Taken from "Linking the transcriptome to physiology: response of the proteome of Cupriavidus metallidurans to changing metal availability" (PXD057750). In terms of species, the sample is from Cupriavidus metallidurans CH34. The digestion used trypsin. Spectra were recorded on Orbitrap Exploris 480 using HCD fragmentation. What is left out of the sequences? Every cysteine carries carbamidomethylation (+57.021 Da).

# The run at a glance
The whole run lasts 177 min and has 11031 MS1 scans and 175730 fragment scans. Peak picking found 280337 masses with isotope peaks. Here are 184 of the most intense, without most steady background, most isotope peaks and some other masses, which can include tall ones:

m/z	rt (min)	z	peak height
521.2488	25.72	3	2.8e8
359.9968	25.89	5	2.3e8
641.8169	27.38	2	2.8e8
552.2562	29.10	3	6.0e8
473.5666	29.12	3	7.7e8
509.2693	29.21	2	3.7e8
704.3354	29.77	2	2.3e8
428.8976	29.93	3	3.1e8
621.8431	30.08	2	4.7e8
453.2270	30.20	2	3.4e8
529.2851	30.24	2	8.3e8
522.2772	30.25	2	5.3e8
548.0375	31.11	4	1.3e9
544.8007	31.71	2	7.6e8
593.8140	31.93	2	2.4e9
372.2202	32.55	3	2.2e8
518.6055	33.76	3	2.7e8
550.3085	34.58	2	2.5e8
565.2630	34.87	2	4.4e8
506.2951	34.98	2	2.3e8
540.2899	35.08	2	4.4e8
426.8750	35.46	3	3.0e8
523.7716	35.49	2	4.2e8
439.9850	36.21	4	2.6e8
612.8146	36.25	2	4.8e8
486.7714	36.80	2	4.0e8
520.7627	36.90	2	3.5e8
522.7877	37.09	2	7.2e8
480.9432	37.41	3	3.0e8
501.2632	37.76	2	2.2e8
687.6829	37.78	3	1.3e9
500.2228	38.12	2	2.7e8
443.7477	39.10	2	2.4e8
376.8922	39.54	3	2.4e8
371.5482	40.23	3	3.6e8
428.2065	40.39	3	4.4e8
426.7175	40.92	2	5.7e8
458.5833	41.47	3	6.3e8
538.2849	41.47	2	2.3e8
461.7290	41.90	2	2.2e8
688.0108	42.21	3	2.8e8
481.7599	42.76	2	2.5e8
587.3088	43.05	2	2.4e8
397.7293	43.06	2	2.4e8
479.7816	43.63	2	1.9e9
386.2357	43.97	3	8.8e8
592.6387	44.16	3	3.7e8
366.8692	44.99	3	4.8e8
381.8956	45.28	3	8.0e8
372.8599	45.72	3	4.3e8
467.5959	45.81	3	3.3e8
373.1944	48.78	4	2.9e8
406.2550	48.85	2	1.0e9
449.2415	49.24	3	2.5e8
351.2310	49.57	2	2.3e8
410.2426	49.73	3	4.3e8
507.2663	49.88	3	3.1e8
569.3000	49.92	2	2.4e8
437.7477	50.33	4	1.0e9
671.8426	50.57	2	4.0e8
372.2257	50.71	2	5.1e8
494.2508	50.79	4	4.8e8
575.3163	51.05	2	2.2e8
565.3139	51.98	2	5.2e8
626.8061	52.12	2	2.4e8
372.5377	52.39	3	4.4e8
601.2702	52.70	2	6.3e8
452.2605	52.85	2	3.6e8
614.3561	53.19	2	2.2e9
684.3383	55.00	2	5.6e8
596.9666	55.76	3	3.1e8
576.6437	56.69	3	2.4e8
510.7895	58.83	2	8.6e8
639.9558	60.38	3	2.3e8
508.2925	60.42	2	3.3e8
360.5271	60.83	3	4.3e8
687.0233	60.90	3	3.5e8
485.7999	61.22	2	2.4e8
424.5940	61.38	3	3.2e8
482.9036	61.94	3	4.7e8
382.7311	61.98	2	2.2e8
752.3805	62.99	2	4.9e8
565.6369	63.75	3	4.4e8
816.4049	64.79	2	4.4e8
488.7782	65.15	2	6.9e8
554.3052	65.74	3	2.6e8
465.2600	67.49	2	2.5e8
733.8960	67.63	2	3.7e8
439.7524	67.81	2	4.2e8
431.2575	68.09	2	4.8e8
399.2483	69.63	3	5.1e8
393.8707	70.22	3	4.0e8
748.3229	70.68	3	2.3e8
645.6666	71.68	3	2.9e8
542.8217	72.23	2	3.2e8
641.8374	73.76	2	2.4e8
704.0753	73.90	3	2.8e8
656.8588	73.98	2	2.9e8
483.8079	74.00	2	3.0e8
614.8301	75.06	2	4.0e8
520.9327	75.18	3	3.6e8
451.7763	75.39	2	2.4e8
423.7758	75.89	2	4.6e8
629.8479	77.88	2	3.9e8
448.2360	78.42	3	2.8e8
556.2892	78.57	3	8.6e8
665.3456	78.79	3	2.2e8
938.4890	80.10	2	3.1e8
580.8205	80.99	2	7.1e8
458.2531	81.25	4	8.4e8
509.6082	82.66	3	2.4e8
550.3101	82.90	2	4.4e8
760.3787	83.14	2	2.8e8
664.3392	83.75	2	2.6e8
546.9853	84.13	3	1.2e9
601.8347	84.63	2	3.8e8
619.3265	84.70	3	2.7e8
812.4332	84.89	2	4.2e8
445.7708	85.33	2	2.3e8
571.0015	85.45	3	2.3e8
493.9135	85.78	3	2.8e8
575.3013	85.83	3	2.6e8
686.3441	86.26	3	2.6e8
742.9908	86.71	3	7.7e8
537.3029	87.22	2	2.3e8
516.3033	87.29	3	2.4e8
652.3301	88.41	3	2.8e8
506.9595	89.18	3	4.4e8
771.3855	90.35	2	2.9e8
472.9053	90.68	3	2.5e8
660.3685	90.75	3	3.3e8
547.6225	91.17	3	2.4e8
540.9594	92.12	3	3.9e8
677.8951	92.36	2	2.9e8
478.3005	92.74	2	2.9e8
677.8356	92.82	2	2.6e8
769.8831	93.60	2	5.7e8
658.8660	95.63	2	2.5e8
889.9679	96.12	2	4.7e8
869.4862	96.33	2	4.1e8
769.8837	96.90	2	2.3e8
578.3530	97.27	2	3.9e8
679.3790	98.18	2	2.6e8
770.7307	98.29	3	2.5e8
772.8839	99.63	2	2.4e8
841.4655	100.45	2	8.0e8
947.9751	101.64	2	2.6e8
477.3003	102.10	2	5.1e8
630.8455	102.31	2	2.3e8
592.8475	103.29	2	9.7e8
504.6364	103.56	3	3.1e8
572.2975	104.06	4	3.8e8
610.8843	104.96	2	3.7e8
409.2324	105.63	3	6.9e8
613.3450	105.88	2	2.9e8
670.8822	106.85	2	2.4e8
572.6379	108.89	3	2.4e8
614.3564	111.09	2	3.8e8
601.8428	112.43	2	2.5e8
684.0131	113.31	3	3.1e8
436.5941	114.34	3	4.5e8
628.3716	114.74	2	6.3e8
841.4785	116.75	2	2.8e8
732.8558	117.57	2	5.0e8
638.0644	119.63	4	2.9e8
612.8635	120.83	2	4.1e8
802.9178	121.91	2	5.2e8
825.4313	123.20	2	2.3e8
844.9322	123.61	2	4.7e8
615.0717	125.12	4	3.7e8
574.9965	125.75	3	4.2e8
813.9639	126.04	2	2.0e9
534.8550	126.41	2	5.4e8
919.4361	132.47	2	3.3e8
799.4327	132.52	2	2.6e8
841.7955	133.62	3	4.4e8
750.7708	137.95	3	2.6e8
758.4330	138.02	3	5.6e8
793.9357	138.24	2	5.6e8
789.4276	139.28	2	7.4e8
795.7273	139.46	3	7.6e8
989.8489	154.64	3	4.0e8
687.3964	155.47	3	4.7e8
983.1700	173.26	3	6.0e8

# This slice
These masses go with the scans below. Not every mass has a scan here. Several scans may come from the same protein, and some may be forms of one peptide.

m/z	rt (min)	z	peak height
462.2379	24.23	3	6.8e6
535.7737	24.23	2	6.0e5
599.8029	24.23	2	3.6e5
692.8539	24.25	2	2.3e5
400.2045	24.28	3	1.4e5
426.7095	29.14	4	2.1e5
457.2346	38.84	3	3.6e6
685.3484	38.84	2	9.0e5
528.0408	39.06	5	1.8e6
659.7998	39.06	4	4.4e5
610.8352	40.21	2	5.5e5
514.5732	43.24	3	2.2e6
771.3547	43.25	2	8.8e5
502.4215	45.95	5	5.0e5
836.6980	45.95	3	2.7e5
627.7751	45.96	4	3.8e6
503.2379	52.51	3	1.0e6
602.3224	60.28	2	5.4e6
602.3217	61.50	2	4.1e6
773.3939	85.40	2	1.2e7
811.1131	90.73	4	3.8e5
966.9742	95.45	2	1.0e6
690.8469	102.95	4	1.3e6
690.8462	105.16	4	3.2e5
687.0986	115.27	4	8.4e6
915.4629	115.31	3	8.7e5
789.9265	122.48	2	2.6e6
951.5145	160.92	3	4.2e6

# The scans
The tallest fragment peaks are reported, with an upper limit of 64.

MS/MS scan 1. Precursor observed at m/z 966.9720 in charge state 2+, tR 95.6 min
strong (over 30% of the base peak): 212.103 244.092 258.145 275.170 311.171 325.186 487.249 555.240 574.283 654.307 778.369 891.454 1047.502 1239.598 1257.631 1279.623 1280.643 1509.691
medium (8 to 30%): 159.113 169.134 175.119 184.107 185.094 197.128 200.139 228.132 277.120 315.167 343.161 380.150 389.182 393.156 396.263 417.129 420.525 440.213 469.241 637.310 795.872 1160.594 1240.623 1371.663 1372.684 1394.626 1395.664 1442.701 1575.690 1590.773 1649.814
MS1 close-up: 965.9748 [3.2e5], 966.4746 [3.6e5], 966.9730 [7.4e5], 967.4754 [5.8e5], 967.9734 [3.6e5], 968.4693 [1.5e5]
Hits: {"VPNIDDPYQIGFSPDQK": "very strong, 99%"}
Source protein: YNCE-like beta-propeller domain-containing protein (Rmet_2068, Q1LLM9)
Marked peaks:
169.134 a2
197.128 b2
258.145 y2-NH3
275.170 y2
311.171 b3
325.186 internal-PNI
343.161 internal-NID
389.182 internal-PYQ
440.213 internal-PNID
469.241 y4-H2O
487.249 y4
555.240 internal-PNIDD
574.283 y5
654.307 b6
778.369 y7
891.454 y8
1279.623 y11
1509.691 y13

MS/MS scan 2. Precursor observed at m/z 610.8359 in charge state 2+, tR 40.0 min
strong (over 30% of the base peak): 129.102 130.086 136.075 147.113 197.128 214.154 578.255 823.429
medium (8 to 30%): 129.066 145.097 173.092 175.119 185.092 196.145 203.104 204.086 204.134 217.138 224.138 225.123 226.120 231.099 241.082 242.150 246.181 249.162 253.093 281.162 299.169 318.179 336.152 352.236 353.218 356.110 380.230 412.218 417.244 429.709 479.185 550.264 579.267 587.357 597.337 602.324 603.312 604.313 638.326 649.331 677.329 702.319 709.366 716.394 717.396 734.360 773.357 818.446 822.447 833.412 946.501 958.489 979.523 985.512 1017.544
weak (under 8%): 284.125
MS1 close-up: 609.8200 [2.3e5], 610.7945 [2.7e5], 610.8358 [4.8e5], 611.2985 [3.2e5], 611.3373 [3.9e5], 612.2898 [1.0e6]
Hits: {"QLGVPEHDVVK": "very strong, 99%"}
Source protein: Cys-tRNA(Pro)/Cys-tRNA(Cys) deacylase (Rmet_0518, Q1LR22)
Marked peaks:
129.102 y1-H2O
130.086 y1-NH3
147.113 y1
214.154 a2
224.138 b2-H2O
225.123 b2-NH3
242.150 b2
246.181 y2
281.162 b3-H2O
299.169 b3
380.230 b4-H2O
412.218 y7²⁺
429.709 b8-H2O²⁺
479.185 internal-PEHD
578.255 internal-PEHDV
597.337 y5
602.324 precursor-NH3²⁺
677.329 internal-PEHDVV
823.429 y7
979.523 y9

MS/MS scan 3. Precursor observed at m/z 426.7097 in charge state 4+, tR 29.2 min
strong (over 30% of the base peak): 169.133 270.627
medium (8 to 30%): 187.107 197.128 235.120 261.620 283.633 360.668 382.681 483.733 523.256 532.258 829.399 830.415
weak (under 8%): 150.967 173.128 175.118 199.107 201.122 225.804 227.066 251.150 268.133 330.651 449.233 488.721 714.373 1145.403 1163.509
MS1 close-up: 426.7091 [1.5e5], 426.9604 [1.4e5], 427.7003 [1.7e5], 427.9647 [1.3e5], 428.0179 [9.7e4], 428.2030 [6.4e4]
Hits: no peptide assigned

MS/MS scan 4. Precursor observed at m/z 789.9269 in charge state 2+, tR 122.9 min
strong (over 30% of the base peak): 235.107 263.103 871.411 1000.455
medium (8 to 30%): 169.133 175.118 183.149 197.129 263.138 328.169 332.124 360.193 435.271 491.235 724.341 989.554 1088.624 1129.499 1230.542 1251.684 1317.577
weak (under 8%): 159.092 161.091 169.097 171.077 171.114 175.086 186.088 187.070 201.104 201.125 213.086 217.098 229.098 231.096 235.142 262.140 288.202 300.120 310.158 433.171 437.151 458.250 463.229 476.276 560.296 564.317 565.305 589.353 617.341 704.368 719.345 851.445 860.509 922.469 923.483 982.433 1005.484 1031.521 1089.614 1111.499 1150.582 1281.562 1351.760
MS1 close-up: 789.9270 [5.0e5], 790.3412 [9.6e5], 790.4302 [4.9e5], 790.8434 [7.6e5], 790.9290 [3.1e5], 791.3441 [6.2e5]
Hits: {"MPVYVEASILTLDK": "very strong, 99%"}
Source protein: Cys-tRNA(Pro)/Cys-tRNA(Cys) deacylase (Rmet_0518, Q1LR22)
Marked peaks:
201.104 a2
229.098 b2
262.140 y2
310.158 b3-H2O
328.169 b3
476.276 y4
491.235 b4
589.353 y5
617.341 y11-H2O²⁺
719.345 b6
860.509 y8
989.554 y9
1088.624 y10
1251.684 y11
Probably co-isolated: DFSTEEFCEFLR (2+, m/z 790.34): y1 175.118, b2 263.103, y2 288.202, y3 435.271, y4 564.317, y5 724.341, y6 871.411, y7 1000.455, y8 1129.499, y9 1230.542, y10 1317.577

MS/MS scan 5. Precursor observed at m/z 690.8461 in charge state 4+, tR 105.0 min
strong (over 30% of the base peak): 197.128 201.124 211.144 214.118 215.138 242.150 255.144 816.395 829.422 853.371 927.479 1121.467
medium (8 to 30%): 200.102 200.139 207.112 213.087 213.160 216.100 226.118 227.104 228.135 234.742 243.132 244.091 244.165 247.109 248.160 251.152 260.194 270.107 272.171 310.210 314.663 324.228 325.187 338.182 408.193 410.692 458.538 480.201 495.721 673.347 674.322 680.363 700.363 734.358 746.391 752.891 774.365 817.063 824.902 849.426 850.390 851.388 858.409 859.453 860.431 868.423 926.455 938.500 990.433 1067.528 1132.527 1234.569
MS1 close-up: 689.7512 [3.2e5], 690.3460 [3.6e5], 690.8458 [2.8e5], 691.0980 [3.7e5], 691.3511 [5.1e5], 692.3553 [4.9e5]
Hits: {"TLVM[Oxidation]EDEAAKPLIVLMHGDCSVSTK": "strong, 85%"}
Source protein: Cys-tRNA(Pro)/Cys-tRNA(Cys) deacylase (Rmet_0518, Q1LR22)
Marked peaks:
197.128 b2-H2O
215.138 b2
248.160 y2
324.228 internal-PLI
495.721 y9²⁺
816.395 y22³⁺
849.426 y23³⁺
853.371 y8
990.433 y9
1121.467 y10
1234.569 y11

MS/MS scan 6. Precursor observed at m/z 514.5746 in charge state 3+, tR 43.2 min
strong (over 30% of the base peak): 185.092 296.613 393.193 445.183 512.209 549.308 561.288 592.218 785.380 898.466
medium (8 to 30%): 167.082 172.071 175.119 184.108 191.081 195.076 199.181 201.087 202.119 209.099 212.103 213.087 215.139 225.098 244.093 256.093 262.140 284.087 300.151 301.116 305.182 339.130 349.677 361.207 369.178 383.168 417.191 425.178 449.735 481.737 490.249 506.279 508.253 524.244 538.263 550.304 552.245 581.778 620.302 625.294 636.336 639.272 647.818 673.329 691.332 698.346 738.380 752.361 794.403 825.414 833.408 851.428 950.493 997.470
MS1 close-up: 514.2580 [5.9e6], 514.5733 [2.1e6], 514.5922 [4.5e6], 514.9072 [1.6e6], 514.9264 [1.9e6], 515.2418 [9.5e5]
Hits: {"HSGYM[Oxidation]VGGTSPFGTK": "very strong, 99%"}
Source protein: Cys-tRNA(Pro)/Cys-tRNA(Cys) deacylase (Rmet_0518, Q1LR22)
Marked peaks:
225.098 b2
296.613 b5²⁺
305.182 y3
417.191 a4
445.183 b4
549.308 y5
592.218 b5
636.336 y6
794.403 y8
833.408 y9-H2O
851.428 y9
950.493 y10
Probably co-isolated: QTGNELLSHAEVDK (3+, m/z 514.26): y2 262.140, y3 361.207, y4 490.249, y5 561.288, y6 698.346, y7 785.380, y8 898.466

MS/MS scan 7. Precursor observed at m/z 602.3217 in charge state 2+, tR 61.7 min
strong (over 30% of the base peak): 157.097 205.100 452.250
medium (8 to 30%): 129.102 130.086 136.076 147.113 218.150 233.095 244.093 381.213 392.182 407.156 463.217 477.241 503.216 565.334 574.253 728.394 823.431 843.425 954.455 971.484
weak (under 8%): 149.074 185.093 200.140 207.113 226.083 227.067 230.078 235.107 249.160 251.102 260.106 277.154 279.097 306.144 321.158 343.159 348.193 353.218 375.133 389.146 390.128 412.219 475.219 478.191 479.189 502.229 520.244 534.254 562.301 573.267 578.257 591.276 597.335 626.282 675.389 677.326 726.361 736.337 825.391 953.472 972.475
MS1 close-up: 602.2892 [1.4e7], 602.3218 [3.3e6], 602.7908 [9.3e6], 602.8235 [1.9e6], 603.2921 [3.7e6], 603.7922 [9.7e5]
Relative to scan 2, the neutral mass is about 17.03 Da lighter. Recurring here: scan 2's y1, y5, y7 and y7²⁺.
Hits: {"[Gln->pyro-Glu]-QLGVPEHDVVK": "strong, 90%"}
Source protein: Cys-tRNA(Pro)/Cys-tRNA(Cys) deacylase (Rmet_0518, Q1LR22)
Marked peaks:
129.102 y1-H2O
130.086 y1-NH3
147.113 y1
207.113 b2-H2O
353.218 a4
381.213 b4
412.219 y7²⁺
597.335 y5
726.361 b7-H2O
823.431 y7
Probably co-isolated: TMQDYIAYAK (2+, m/z 602.29): y2 218.150, b2 233.095, y4 452.250, y5 565.334, y6 728.394, y7 843.425, y8 971.484

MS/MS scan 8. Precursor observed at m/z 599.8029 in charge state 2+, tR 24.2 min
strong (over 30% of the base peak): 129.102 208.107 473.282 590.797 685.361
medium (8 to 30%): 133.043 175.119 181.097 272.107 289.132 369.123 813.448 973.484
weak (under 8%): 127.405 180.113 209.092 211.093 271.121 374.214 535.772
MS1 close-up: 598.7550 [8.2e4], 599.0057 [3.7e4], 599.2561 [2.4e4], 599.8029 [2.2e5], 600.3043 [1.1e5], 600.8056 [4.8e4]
Hits: {"QPCKPDVAQR": "very strong, 99%"}
Source protein: Cys-tRNA(Pro)/Cys-tRNA(Cys) deacylase (Rmet_0518, Q1LR22)
Marked peaks:
133.043 imm(C(cam))
175.119 y1
208.107 b2-H2O
209.092 b2-NH3
289.132 internal-CK
369.123 b3-NH3
374.214 y3
473.282 y4
535.772 y9²⁺
590.797 precursor-H2O²⁺
685.361 y6
813.448 y7
973.484 y8

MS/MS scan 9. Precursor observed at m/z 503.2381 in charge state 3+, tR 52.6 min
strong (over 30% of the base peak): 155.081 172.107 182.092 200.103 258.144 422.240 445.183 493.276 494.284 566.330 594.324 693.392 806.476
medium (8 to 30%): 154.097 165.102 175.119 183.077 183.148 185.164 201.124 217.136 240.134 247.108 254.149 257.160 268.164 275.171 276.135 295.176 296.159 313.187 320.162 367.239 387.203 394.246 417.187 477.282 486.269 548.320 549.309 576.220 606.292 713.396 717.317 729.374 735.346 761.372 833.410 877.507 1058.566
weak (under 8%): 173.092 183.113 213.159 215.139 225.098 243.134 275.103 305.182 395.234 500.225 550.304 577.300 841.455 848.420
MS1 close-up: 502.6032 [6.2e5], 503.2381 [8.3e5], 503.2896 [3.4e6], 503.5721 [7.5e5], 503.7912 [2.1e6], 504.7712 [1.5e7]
Hits: {"HSGYMVGGT[Dehydrated]SPFGTK": "very weak, 20%", "HSGYMVGGTS[Dehydrated]PFGTK": "very weak, 15%"}
Source protein: Cys-tRNA(Pro)/Cys-tRNA(Cys) deacylase (Rmet_0518, Q1LR22), if the peptide is right
Marked peaks (best match):
225.098 b2
305.182 y3
417.187 a4
445.183 b4
549.309 y5
576.220 b5
833.410 y9

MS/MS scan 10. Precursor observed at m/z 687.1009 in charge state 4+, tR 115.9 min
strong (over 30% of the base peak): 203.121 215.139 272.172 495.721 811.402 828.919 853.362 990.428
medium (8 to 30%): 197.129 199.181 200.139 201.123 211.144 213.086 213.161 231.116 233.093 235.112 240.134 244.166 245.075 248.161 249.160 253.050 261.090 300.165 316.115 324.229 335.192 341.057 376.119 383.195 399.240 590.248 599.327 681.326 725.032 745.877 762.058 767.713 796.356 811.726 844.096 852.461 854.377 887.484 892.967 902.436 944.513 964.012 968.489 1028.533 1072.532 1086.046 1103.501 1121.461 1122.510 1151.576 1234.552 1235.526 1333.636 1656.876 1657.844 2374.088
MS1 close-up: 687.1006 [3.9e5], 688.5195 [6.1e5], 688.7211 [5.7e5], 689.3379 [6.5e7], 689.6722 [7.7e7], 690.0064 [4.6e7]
Hits: {"TLVMEDEAAKPLIVLMHGDCSVSTK selected as M+1": "very strong, 99%"}
Source protein: Cys-tRNA(Pro)/Cys-tRNA(Cys) deacylase (Rmet_0518, Q1LR22)
Marked peaks:
197.129 b2-H2O
200.139 internal-AK
203.121 internal-VM-CO
211.144 internal-PL
213.161 internal-LV
215.139 b2
231.116 internal-VM
245.075 internal-ED
248.161 y2
261.090 internal-ME
316.115 internal-DEA
324.229 internal-PLI
335.192 y3
376.119 internal-MED
495.721 y9²⁺
681.326 y6
796.356 y7
828.919 y15²⁺
844.096 y23³⁺
853.362 y8
892.967 y16²⁺
964.012 y18²⁺
990.428 y9
1028.533 y19²⁺
1086.046 y20²⁺
1121.461 y10
1234.552 y11
1333.636 y12
1656.876 y15

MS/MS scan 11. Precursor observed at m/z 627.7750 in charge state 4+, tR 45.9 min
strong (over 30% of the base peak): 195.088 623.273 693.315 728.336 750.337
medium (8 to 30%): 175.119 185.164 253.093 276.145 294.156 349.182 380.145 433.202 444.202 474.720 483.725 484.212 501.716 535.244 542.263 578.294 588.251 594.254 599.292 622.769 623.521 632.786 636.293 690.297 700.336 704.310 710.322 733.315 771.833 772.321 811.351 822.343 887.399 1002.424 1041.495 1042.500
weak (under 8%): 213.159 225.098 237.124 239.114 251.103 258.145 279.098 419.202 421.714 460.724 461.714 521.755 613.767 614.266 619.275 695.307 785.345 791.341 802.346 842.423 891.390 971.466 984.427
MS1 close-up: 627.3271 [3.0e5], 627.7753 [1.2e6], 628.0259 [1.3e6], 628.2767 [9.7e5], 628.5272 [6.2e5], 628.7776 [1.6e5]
Hits: {"HGVTFGEHTYDYVDHGGTGESSR": "very strong, 99%"}
Source protein: Cys-tRNA(Pro)/Cys-tRNA(Cys) deacylase (Rmet_0518, Q1LR22)
Marked peaks:
175.119 y1
195.088 b2
225.098 internal-DH-CO
239.114 internal-HT
251.103 internal-YD-CO
253.093 internal-DH
258.145 internal-GVT
276.145 b3-H2O
279.098 internal-YD
294.156 b3
349.182 y3
380.145 internal-TYD
433.202 b8²⁺
444.202 y9²⁺
474.720 b9-H2O²⁺
483.725 b9²⁺
501.716 y10²⁺
535.244 y5
594.254 y16³⁺
599.292 b6
613.767 b11-H2O²⁺
614.266 b11-H2O²⁺+i
619.275 y6-NH3
622.769 b11²⁺
623.273 precursor-H2O⁴⁺
623.521 precursor-NH3⁴⁺
632.786 y12²⁺
636.293 y6
690.297 y13²⁺
693.315 y7
695.307 b12-H2O²⁺
700.336 a7
704.310 b12²⁺
710.322 b7-H2O
728.336 b7
733.315 y8-NH3
750.337 y8
771.833 y14²⁺
802.346 b14-H2O²⁺
811.351 b14²⁺
822.343 y15²⁺
887.399 y9
984.427 y10-H2O
1002.424 y10

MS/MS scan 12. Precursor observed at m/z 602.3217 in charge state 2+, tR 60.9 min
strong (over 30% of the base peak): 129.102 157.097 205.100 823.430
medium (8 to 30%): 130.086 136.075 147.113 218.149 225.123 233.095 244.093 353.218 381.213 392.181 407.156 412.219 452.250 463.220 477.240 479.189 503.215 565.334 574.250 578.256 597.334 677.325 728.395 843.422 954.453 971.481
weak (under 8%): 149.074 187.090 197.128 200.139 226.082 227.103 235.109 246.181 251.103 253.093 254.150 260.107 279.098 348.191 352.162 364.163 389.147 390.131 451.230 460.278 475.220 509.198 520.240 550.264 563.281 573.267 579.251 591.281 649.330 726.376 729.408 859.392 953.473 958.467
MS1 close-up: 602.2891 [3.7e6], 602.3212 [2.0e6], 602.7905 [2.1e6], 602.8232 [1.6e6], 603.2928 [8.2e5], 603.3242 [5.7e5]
The same precursor as scan 7. Shared peaks include that scan's b4, y1, y5, y7 and y7²⁺.
Hits: {"[Gln->pyro-Glu]-QLGVPEHDVVK": "very strong, 99%"}
Source protein: Cys-tRNA(Pro)/Cys-tRNA(Cys) deacylase (Rmet_0518, Q1LR22)
Marked peaks:
129.102 y1-H2O
130.086 y1-NH3
147.113 y1
197.128 a2
225.123 b2
246.181 y2
254.150 a3
352.162 internal-HDV
353.218 a4
364.163 internal-PEH
381.213 b4
412.219 y7²⁺
451.230 internal-HDVV
460.278 y4
479.189 internal-PEHD
578.256 internal-PEHDV
597.334 y5
677.325 internal-PEHDVV
726.376 y6
823.430 y7
859.392 b8
958.467 b9
Probably co-isolated: TMQDYIAYAK (2+, m/z 602.29): y2 218.149, b2 233.095, y4 452.250, y5 565.334, y6 728.395, y7 843.422, y8 971.481

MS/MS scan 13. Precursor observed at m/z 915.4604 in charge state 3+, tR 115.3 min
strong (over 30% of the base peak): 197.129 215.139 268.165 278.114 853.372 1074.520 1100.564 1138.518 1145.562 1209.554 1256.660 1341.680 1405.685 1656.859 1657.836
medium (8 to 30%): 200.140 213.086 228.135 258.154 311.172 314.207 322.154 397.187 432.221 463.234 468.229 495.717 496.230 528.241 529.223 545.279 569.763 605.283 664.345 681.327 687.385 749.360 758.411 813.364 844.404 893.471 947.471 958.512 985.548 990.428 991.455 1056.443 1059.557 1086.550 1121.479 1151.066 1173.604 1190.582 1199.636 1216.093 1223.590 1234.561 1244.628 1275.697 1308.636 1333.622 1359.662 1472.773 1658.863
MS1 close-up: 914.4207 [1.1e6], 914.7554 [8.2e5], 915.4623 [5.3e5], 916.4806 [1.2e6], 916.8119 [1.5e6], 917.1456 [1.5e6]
Compared with scan 5, this peptide measures about 16.00 Da lighter. The peaks in common include scan 5's b2, y8, y9, y9²⁺, y10 and y11.
Hits: {"TLVMEDEAAKPLIVLMHGDCSVSTK": "strong, 90%"}
Source protein: Cys-tRNA(Pro)/Cys-tRNA(Cys) deacylase (Rmet_0518, Q1LR22)
Marked peaks:
197.129 b2-H2O
215.139 b2
314.207 b3
495.717 y9²⁺
681.327 y6
853.372 y8
990.428 y9
1121.479 y10
1216.093 y22²⁺
1234.561 y11
1333.622 y12
1656.859 y15

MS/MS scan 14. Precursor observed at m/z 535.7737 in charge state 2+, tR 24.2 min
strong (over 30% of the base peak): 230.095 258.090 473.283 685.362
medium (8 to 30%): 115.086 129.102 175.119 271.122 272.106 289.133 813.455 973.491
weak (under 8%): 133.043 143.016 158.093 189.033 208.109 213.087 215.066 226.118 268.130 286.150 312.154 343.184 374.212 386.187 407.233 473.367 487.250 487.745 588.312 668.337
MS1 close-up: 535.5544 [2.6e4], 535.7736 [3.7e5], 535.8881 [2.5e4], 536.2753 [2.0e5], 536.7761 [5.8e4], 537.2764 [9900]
Compared with scan 8, the neutral mass is about 128.06 Da lighter. The two peak together, so the shorter may have broken off the longer in the ion source. Recurring here: that scan's y1, y3, y4, y6, y7 and y8.
Hits: {"PCKPDVAQR": "very strong, 99%"}
Source protein: Cys-tRNA(Pro)/Cys-tRNA(Cys) deacylase (Rmet_0518, Q1LR22)
Marked peaks:
133.043 imm(C(cam))
158.093 y1-NH3
175.119 y1
213.087 internal-PD
230.095 a2
258.090 b2
286.150 y2-NH3
289.133 internal-CK
312.154 internal-PDV
343.184 y6²⁺
374.212 y3
386.187 b3
407.233 y7²⁺
473.283 y4
487.250 y8²⁺
588.312 y5
668.337 y6-NH3
685.362 y6
813.455 y7
973.491 y8

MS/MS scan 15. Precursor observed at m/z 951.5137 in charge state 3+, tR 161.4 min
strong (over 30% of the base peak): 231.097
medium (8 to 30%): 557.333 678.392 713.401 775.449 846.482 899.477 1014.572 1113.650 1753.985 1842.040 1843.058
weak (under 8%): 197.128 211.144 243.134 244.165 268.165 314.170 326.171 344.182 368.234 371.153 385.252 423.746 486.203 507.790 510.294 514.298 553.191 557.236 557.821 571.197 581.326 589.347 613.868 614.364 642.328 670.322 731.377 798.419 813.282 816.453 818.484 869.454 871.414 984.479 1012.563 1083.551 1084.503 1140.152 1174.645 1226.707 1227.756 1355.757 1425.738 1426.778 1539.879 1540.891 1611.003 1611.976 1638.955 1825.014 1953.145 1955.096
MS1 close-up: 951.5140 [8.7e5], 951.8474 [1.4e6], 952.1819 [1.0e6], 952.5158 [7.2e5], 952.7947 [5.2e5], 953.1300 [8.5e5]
Hits: {"RGYLVSVAPAVLEALVDAKPVECALPD": "very strong, 99%"}
Source protein: Cys-tRNA(Pro)/Cys-tRNA(Cys) deacylase (Rmet_0518, Q1LR22)
Marked peaks:
197.128 internal-PV
211.144 internal-LP
231.097 y2
243.134 internal-LE
268.165 internal-VAP
314.170 internal-LEA
326.171 y3-H2O
344.182 y3
423.746 b8²⁺
486.203 internal-PVEC
507.790 b10²⁺
510.294 internal-PAVLE
557.236 y5-H2O
557.333 b11²⁺
581.326 internal-PAVLEA
589.347 b5
613.868 b12²⁺
614.364 b12²⁺+i
670.322 internal-PVECAL
678.392 b13²⁺
775.449 b7
818.484 a8
846.482 b8
899.477 y26³⁺
1014.572 b10
1113.650 b11
1226.707 b12
1355.757 b13
1426.778 b14
1539.879 b15
1540.891 b15+i
1638.955 b16
1753.985 b17
1825.014 b18
1953.145 b19

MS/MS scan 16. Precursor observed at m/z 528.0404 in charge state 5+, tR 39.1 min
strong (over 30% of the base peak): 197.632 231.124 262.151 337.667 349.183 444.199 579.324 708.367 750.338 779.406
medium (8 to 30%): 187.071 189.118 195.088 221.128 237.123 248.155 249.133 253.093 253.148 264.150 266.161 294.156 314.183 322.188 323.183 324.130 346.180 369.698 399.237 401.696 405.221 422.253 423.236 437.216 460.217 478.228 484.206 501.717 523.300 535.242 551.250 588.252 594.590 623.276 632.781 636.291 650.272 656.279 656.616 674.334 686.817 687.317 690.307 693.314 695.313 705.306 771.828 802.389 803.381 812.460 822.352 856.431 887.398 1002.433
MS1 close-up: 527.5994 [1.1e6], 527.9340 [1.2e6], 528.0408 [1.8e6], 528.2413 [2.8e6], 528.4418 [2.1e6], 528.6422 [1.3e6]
Relative to scan 11, this peptide measures about 128.09 Da heavier. Recurring here: scan 11's y8, y9, y9²⁺, y10, y10²⁺, y12²⁺, y14²⁺ and y15²⁺. Moved by the same mass, divided by the ion's charge: that scan's b2 to 323.183 (b3 here), b3 to 422.253 (b4 here), b7 to 856.431 (b8 here), b11²⁺ to 686.817 (b12²⁺ here).
Hits: {"KHGVTFGEHTYDYVDHGGTGESSR": "very strong, 99%"}
Source protein: Cys-tRNA(Pro)/Cys-tRNA(Cys) deacylase (Rmet_0518, Q1LR22)
Marked peaks:
187.071 internal-GE
195.088 internal-HG
248.155 b2-H2O
249.133 b2-NH3
253.093 internal-DH
253.148 b5-H2O²⁺
262.151 y2
266.161 b2
294.156 internal-HGV
323.183 b3
324.130 internal-GEH
349.183 y3
405.221 b4-NH3
422.253 b4
444.199 y9²⁺
460.217 y4-H2O
478.228 y4
501.717 y10²⁺
523.300 b5
535.242 y5
551.250 y11²⁺
632.781 y12²⁺
636.291 y6
656.279 y18³⁺
656.616 y18³⁺+i
686.817 b12²⁺
687.317 b12²⁺+i
693.314 y7
705.306 y19³⁺
750.338 y8
771.828 y14²⁺
822.352 y15²⁺
856.431 b8
887.398 y9
1002.433 y10

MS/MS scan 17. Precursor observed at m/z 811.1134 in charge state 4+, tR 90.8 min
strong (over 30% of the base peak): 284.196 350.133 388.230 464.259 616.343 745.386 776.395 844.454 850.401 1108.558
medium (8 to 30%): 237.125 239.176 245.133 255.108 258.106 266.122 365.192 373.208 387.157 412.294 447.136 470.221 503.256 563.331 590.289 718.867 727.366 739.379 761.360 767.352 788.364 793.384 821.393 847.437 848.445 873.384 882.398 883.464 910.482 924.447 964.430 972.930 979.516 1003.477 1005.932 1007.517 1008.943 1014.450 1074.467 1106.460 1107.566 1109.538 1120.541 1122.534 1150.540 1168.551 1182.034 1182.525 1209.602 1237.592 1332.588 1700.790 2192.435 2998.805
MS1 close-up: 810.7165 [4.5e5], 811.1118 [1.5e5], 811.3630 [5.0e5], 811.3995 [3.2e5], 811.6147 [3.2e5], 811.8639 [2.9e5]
Hits: unknown
Several fragments fit a peptide of similar m/z: GAHVVVGTSGLTDDDYVEIDAAAR (3+, m/z 811.06): b4 365.192, y4 388.230, b5 464.259, y5 503.256, b6 563.331, y6 616.343, y7 745.386, y8 844.454, y9 1007.517

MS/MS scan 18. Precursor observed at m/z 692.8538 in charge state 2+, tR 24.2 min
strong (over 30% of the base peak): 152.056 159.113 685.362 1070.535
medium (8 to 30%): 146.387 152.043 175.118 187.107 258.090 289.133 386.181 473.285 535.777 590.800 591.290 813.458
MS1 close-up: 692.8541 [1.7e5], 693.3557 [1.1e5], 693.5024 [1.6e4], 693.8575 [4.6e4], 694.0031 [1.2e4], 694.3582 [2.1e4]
Compared with scan 8, the neutral mass is about 186.10 Da heavier. The two peak together, so the shorter may have broken off the longer in the ion source. Shared peaks include that scan's y1, y4, y6, y7 and y9²⁺.
Hits: {"SVQPCKPDVAQR": "very strong, 99%"}
Source protein: Cys-tRNA(Pro)/Cys-tRNA(Cys) deacylase (Rmet_0518, Q1LR22)
Marked peaks:
159.113 a2
175.118 y1
187.107 b2
258.090 internal-PC
289.133 internal-CK
473.285 y4
535.777 y9²⁺
590.800 y10-H2O²⁺
591.290 y10-NH3²⁺
685.362 y6
813.458 y7
1070.535 y9

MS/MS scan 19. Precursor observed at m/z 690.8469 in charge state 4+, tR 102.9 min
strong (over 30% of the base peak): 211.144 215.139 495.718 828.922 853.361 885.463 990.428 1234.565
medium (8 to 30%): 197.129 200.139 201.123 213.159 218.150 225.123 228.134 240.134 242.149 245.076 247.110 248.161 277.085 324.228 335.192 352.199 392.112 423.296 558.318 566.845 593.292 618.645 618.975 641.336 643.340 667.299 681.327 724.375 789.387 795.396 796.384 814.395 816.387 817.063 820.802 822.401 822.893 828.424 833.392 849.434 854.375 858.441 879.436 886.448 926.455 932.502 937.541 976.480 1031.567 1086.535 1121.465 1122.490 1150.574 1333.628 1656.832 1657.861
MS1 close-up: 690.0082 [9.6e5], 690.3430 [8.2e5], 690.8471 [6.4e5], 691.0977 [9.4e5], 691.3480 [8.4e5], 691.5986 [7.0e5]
The same precursor as scan 5, but 2 min earlier. Shared peaks include that scan's b2, y2, y8, y9, y9²⁺, y10, y11 and y22³⁺.
Hits: {"TLVM[Oxidation]EDEAAKPLIVLMHGDCSVSTK": "very strong, 99%"}
Source protein: Cys-tRNA(Pro)/Cys-tRNA(Cys) deacylase (Rmet_0518, Q1LR22)
Marked peaks:
197.129 b2-H2O
215.139 b2
248.161 y2
324.228 internal-PLI
335.192 y3
392.112 internal-M[Oxidation]ED
423.296 internal-PLIV
495.718 y9²⁺
681.327 y6
724.375 y20³⁺
816.387 y22³⁺
828.922 y15²⁺
853.361 y8
990.428 y9
1086.535 b10-H2O
1121.465 y10
1150.574 y21²⁺
1234.565 y11
1333.628 y12
1656.832 y15

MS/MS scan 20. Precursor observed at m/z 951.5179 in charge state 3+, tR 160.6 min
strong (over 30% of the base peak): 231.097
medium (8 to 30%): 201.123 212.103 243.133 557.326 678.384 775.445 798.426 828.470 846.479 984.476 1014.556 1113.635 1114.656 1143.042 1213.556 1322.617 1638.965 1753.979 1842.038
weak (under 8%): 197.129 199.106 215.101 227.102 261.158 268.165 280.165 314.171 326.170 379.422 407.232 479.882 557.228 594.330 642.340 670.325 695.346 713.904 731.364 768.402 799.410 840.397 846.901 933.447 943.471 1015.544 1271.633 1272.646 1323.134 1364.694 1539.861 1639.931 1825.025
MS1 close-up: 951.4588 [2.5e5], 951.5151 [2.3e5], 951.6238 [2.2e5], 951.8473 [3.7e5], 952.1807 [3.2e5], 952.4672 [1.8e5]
The same precursor as scan 15. Recurring here: that scan's b10, b11, b11²⁺, b13²⁺, b16, b17, b18 and y2.
Hits: {"RGYLVSVAPAVLEALVDAKPVECALPD": "strong, 90%"}
Source protein: Cys-tRNA(Pro)/Cys-tRNA(Cys) deacylase (Rmet_0518, Q1LR22)
Marked peaks:
197.129 internal-PV
215.101 internal-VD
231.097 y2
243.133 internal-LE
268.165 internal-VAP
314.171 internal-LEA
326.170 y3-H2O
557.228 y5-H2O
557.326 b11²⁺
670.325 internal-PVECAL
678.384 b13²⁺
713.904 b14²⁺
775.445 b7
828.470 b8-H2O
846.479 b8
1014.556 b10
1113.635 b11
1638.965 b16
1753.979 b17
1825.025 b18

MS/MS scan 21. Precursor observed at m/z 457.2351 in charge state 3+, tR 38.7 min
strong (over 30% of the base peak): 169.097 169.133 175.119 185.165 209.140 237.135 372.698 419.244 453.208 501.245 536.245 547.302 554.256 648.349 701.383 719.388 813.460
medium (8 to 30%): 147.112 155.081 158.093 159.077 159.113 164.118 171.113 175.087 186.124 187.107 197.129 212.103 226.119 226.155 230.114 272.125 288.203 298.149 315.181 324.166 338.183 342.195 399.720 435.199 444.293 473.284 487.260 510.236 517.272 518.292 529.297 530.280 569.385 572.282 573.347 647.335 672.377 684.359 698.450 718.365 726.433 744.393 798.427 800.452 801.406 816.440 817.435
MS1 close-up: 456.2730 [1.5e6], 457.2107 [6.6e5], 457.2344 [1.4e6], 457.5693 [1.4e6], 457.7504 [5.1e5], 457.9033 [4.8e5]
Hits: {"HVSETPATQMLR": "very strong, 99%"}
Source protein: Cys-tRNA(Pro)/Cys-tRNA(Cys) deacylase (Rmet_0518, Q1LR22)
Marked peaks:
158.093 y1-NH3
159.113 internal-VS-CO
169.097 internal-PA
175.119 y1
187.107 internal-VS
209.140 a2
212.103 internal-TQ-H2O
230.114 internal-TQ
237.135 b2
288.203 y2
324.166 b3
399.720 y7-H2O²⁺
419.244 y3
435.199 b4-H2O
453.208 b4
530.280 y4-NH3
536.245 b5-H2O
547.302 y4
554.256 b5
648.349 y5
701.383 y6-H2O
719.388 y6
798.427 y7-H2O
816.440 y7

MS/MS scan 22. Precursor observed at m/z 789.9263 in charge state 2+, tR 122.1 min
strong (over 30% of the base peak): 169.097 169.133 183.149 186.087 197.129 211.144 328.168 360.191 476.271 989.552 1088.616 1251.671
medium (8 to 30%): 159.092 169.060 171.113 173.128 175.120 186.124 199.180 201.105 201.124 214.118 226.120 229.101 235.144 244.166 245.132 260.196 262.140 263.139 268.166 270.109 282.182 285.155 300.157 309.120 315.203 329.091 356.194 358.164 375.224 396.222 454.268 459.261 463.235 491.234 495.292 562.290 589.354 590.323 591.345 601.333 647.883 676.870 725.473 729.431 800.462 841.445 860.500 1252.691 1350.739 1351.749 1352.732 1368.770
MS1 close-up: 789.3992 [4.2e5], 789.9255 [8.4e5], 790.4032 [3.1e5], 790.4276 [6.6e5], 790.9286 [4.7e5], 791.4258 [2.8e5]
The same precursor as scan 4. Shared peaks include scan 4's b4, y2, y4, y5, y8, y9, y10 and y11.
Hits: {"MPVYVEASILTLDK": "very strong, 99%"}
Source protein: Cys-tRNA(Pro)/Cys-tRNA(Cys) deacylase (Rmet_0518, Q1LR22)
Marked peaks:
201.105 a2
229.101 b2
262.140 y2
300.157 internal-VEA
328.168 b3
360.191 internal-PVY
375.224 y3
459.261 internal-PVYV
463.235 a4
476.271 y4
491.234 b4
589.354 y5
860.500 y8
989.552 y9
1088.616 y10
1251.671 y11
1350.739 y12
1351.749 y12+i

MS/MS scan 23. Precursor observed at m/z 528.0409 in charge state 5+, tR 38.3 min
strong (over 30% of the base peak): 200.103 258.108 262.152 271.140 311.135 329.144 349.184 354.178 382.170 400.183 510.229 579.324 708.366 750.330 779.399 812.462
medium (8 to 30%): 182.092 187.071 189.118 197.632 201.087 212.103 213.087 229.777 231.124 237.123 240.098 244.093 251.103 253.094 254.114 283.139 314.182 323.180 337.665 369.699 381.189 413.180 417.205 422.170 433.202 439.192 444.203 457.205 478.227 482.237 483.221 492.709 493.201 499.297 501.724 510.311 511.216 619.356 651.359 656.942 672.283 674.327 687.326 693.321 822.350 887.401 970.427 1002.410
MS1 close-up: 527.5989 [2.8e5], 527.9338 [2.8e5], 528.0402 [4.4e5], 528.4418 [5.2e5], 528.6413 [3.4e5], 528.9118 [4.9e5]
The same precursor as scan 16. Shared peaks include scan 16's y3, y4, y7, y8, y9, y9²⁺, y10²⁺ and y15²⁺.
Hits: {"KHGVTFGEHTYDYVDHGGTGESSR": "strong, 90%"}
Source protein: Cys-tRNA(Pro)/Cys-tRNA(Cys) deacylase (Rmet_0518, Q1LR22)
Marked peaks:
262.152 y2
323.180 b3
349.184 y3
444.203 y9²⁺
478.227 y4
492.709 y10-H2O²⁺
493.201 y10-NH3²⁺
501.724 y10²⁺
693.321 y7
750.330 y8
822.350 y15²⁺
887.401 y9
1002.410 y10

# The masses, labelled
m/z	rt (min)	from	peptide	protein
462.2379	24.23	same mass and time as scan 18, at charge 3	SVQPCKPDVAQR	Cys-tRNA(Pro)/Cys-tRNA(Cys) deacylase (Q1LR22)
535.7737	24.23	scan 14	PCKPDVAQR	Cys-tRNA(Pro)/Cys-tRNA(Cys) deacylase (Q1LR22)
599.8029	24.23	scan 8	QPCKPDVAQR	Cys-tRNA(Pro)/Cys-tRNA(Cys) deacylase (Q1LR22)
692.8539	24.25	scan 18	SVQPCKPDVAQR	Cys-tRNA(Pro)/Cys-tRNA(Cys) deacylase (Q1LR22)
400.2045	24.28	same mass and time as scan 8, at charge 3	QPCKPDVAQR	Cys-tRNA(Pro)/Cys-tRNA(Cys) deacylase (Q1LR22)
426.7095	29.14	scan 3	unlabelled	-
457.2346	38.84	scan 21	HVSETPATQMLR	Cys-tRNA(Pro)/Cys-tRNA(Cys) deacylase (Q1LR22)
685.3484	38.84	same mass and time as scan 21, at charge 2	HVSETPATQMLR	Cys-tRNA(Pro)/Cys-tRNA(Cys) deacylase (Q1LR22)
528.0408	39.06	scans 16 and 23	KHGVTFGEHTYDYVDHGGTGESSR	Cys-tRNA(Pro)/Cys-tRNA(Cys) deacylase (Q1LR22)
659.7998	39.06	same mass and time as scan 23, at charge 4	KHGVTFGEHTYDYVDHGGTGESSR	Cys-tRNA(Pro)/Cys-tRNA(Cys) deacylase (Q1LR22)
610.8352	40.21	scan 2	QLGVPEHDVVK	Cys-tRNA(Pro)/Cys-tRNA(Cys) deacylase (Q1LR22)
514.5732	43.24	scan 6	HSGYM[Oxidation]VGGTSPFGTK	Cys-tRNA(Pro)/Cys-tRNA(Cys) deacylase (Q1LR22)
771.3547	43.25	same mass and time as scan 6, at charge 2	HSGYM[Oxidation]VGGTSPFGTK	Cys-tRNA(Pro)/Cys-tRNA(Cys) deacylase (Q1LR22)
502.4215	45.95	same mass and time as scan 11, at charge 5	HGVTFGEHTYDYVDHGGTGESSR	Cys-tRNA(Pro)/Cys-tRNA(Cys) deacylase (Q1LR22)
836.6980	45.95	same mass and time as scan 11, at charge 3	HGVTFGEHTYDYVDHGGTGESSR	Cys-tRNA(Pro)/Cys-tRNA(Cys) deacylase (Q1LR22)
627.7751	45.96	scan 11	HGVTFGEHTYDYVDHGGTGESSR	Cys-tRNA(Pro)/Cys-tRNA(Cys) deacylase (Q1LR22)
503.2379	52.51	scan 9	HSGYMVGGT[Dehydrated]SPFGTK (only a guess)	Cys-tRNA(Pro)/Cys-tRNA(Cys) deacylase (Q1LR22), if the peptide is right
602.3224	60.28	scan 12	[Gln->pyro-Glu]-QLGVPEHDVVK	Cys-tRNA(Pro)/Cys-tRNA(Cys) deacylase (Q1LR22)
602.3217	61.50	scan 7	[Gln->pyro-Glu]-QLGVPEHDVVK	Cys-tRNA(Pro)/Cys-tRNA(Cys) deacylase (Q1LR22)
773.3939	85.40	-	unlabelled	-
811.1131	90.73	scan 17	unlabelled	-
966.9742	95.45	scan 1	VPNIDDPYQIGFSPDQK	YNCE-like beta-propeller domain-containing protein (Q1LLM9)
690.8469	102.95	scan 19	TLVM[Oxidation]EDEAAKPLIVLMHGDCSVSTK	Cys-tRNA(Pro)/Cys-tRNA(Cys) deacylase (Q1LR22)
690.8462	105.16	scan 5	TLVM[Oxidation]EDEAAKPLIVLMHGDCSVSTK	Cys-tRNA(Pro)/Cys-tRNA(Cys) deacylase (Q1LR22)
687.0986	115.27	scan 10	TLVMEDEAAKPLIVLMHGDCSVSTK selected as M+1	Cys-tRNA(Pro)/Cys-tRNA(Cys) deacylase (Q1LR22)
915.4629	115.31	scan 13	TLVMEDEAAKPLIVLMHGDCSVSTK	Cys-tRNA(Pro)/Cys-tRNA(Cys) deacylase (Q1LR22)
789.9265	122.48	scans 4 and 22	MPVYVEASILTLDK	Cys-tRNA(Pro)/Cys-tRNA(Cys) deacylase (Q1LR22)
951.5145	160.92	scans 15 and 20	RGYLVSVAPAVLEALVDAKPVECALPD	Cys-tRNA(Pro)/Cys-tRNA(Cys) deacylase (Q1LR22)

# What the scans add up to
- Scans 2, 4, 5, 6, 7, 8, 10, 11, 12, 13, 14, 15, 16, 18, 19, 20, 21, 22 and 23: 11 peptides of Cys-tRNA(Pro)/Cys-tRNA(Cys) deacylase (Rmet_0518, Q1LR22). These scans cover residues 6-77, 87-113, 116-129 and 137-163 of its 163 residues. Scan 9 may belong here too.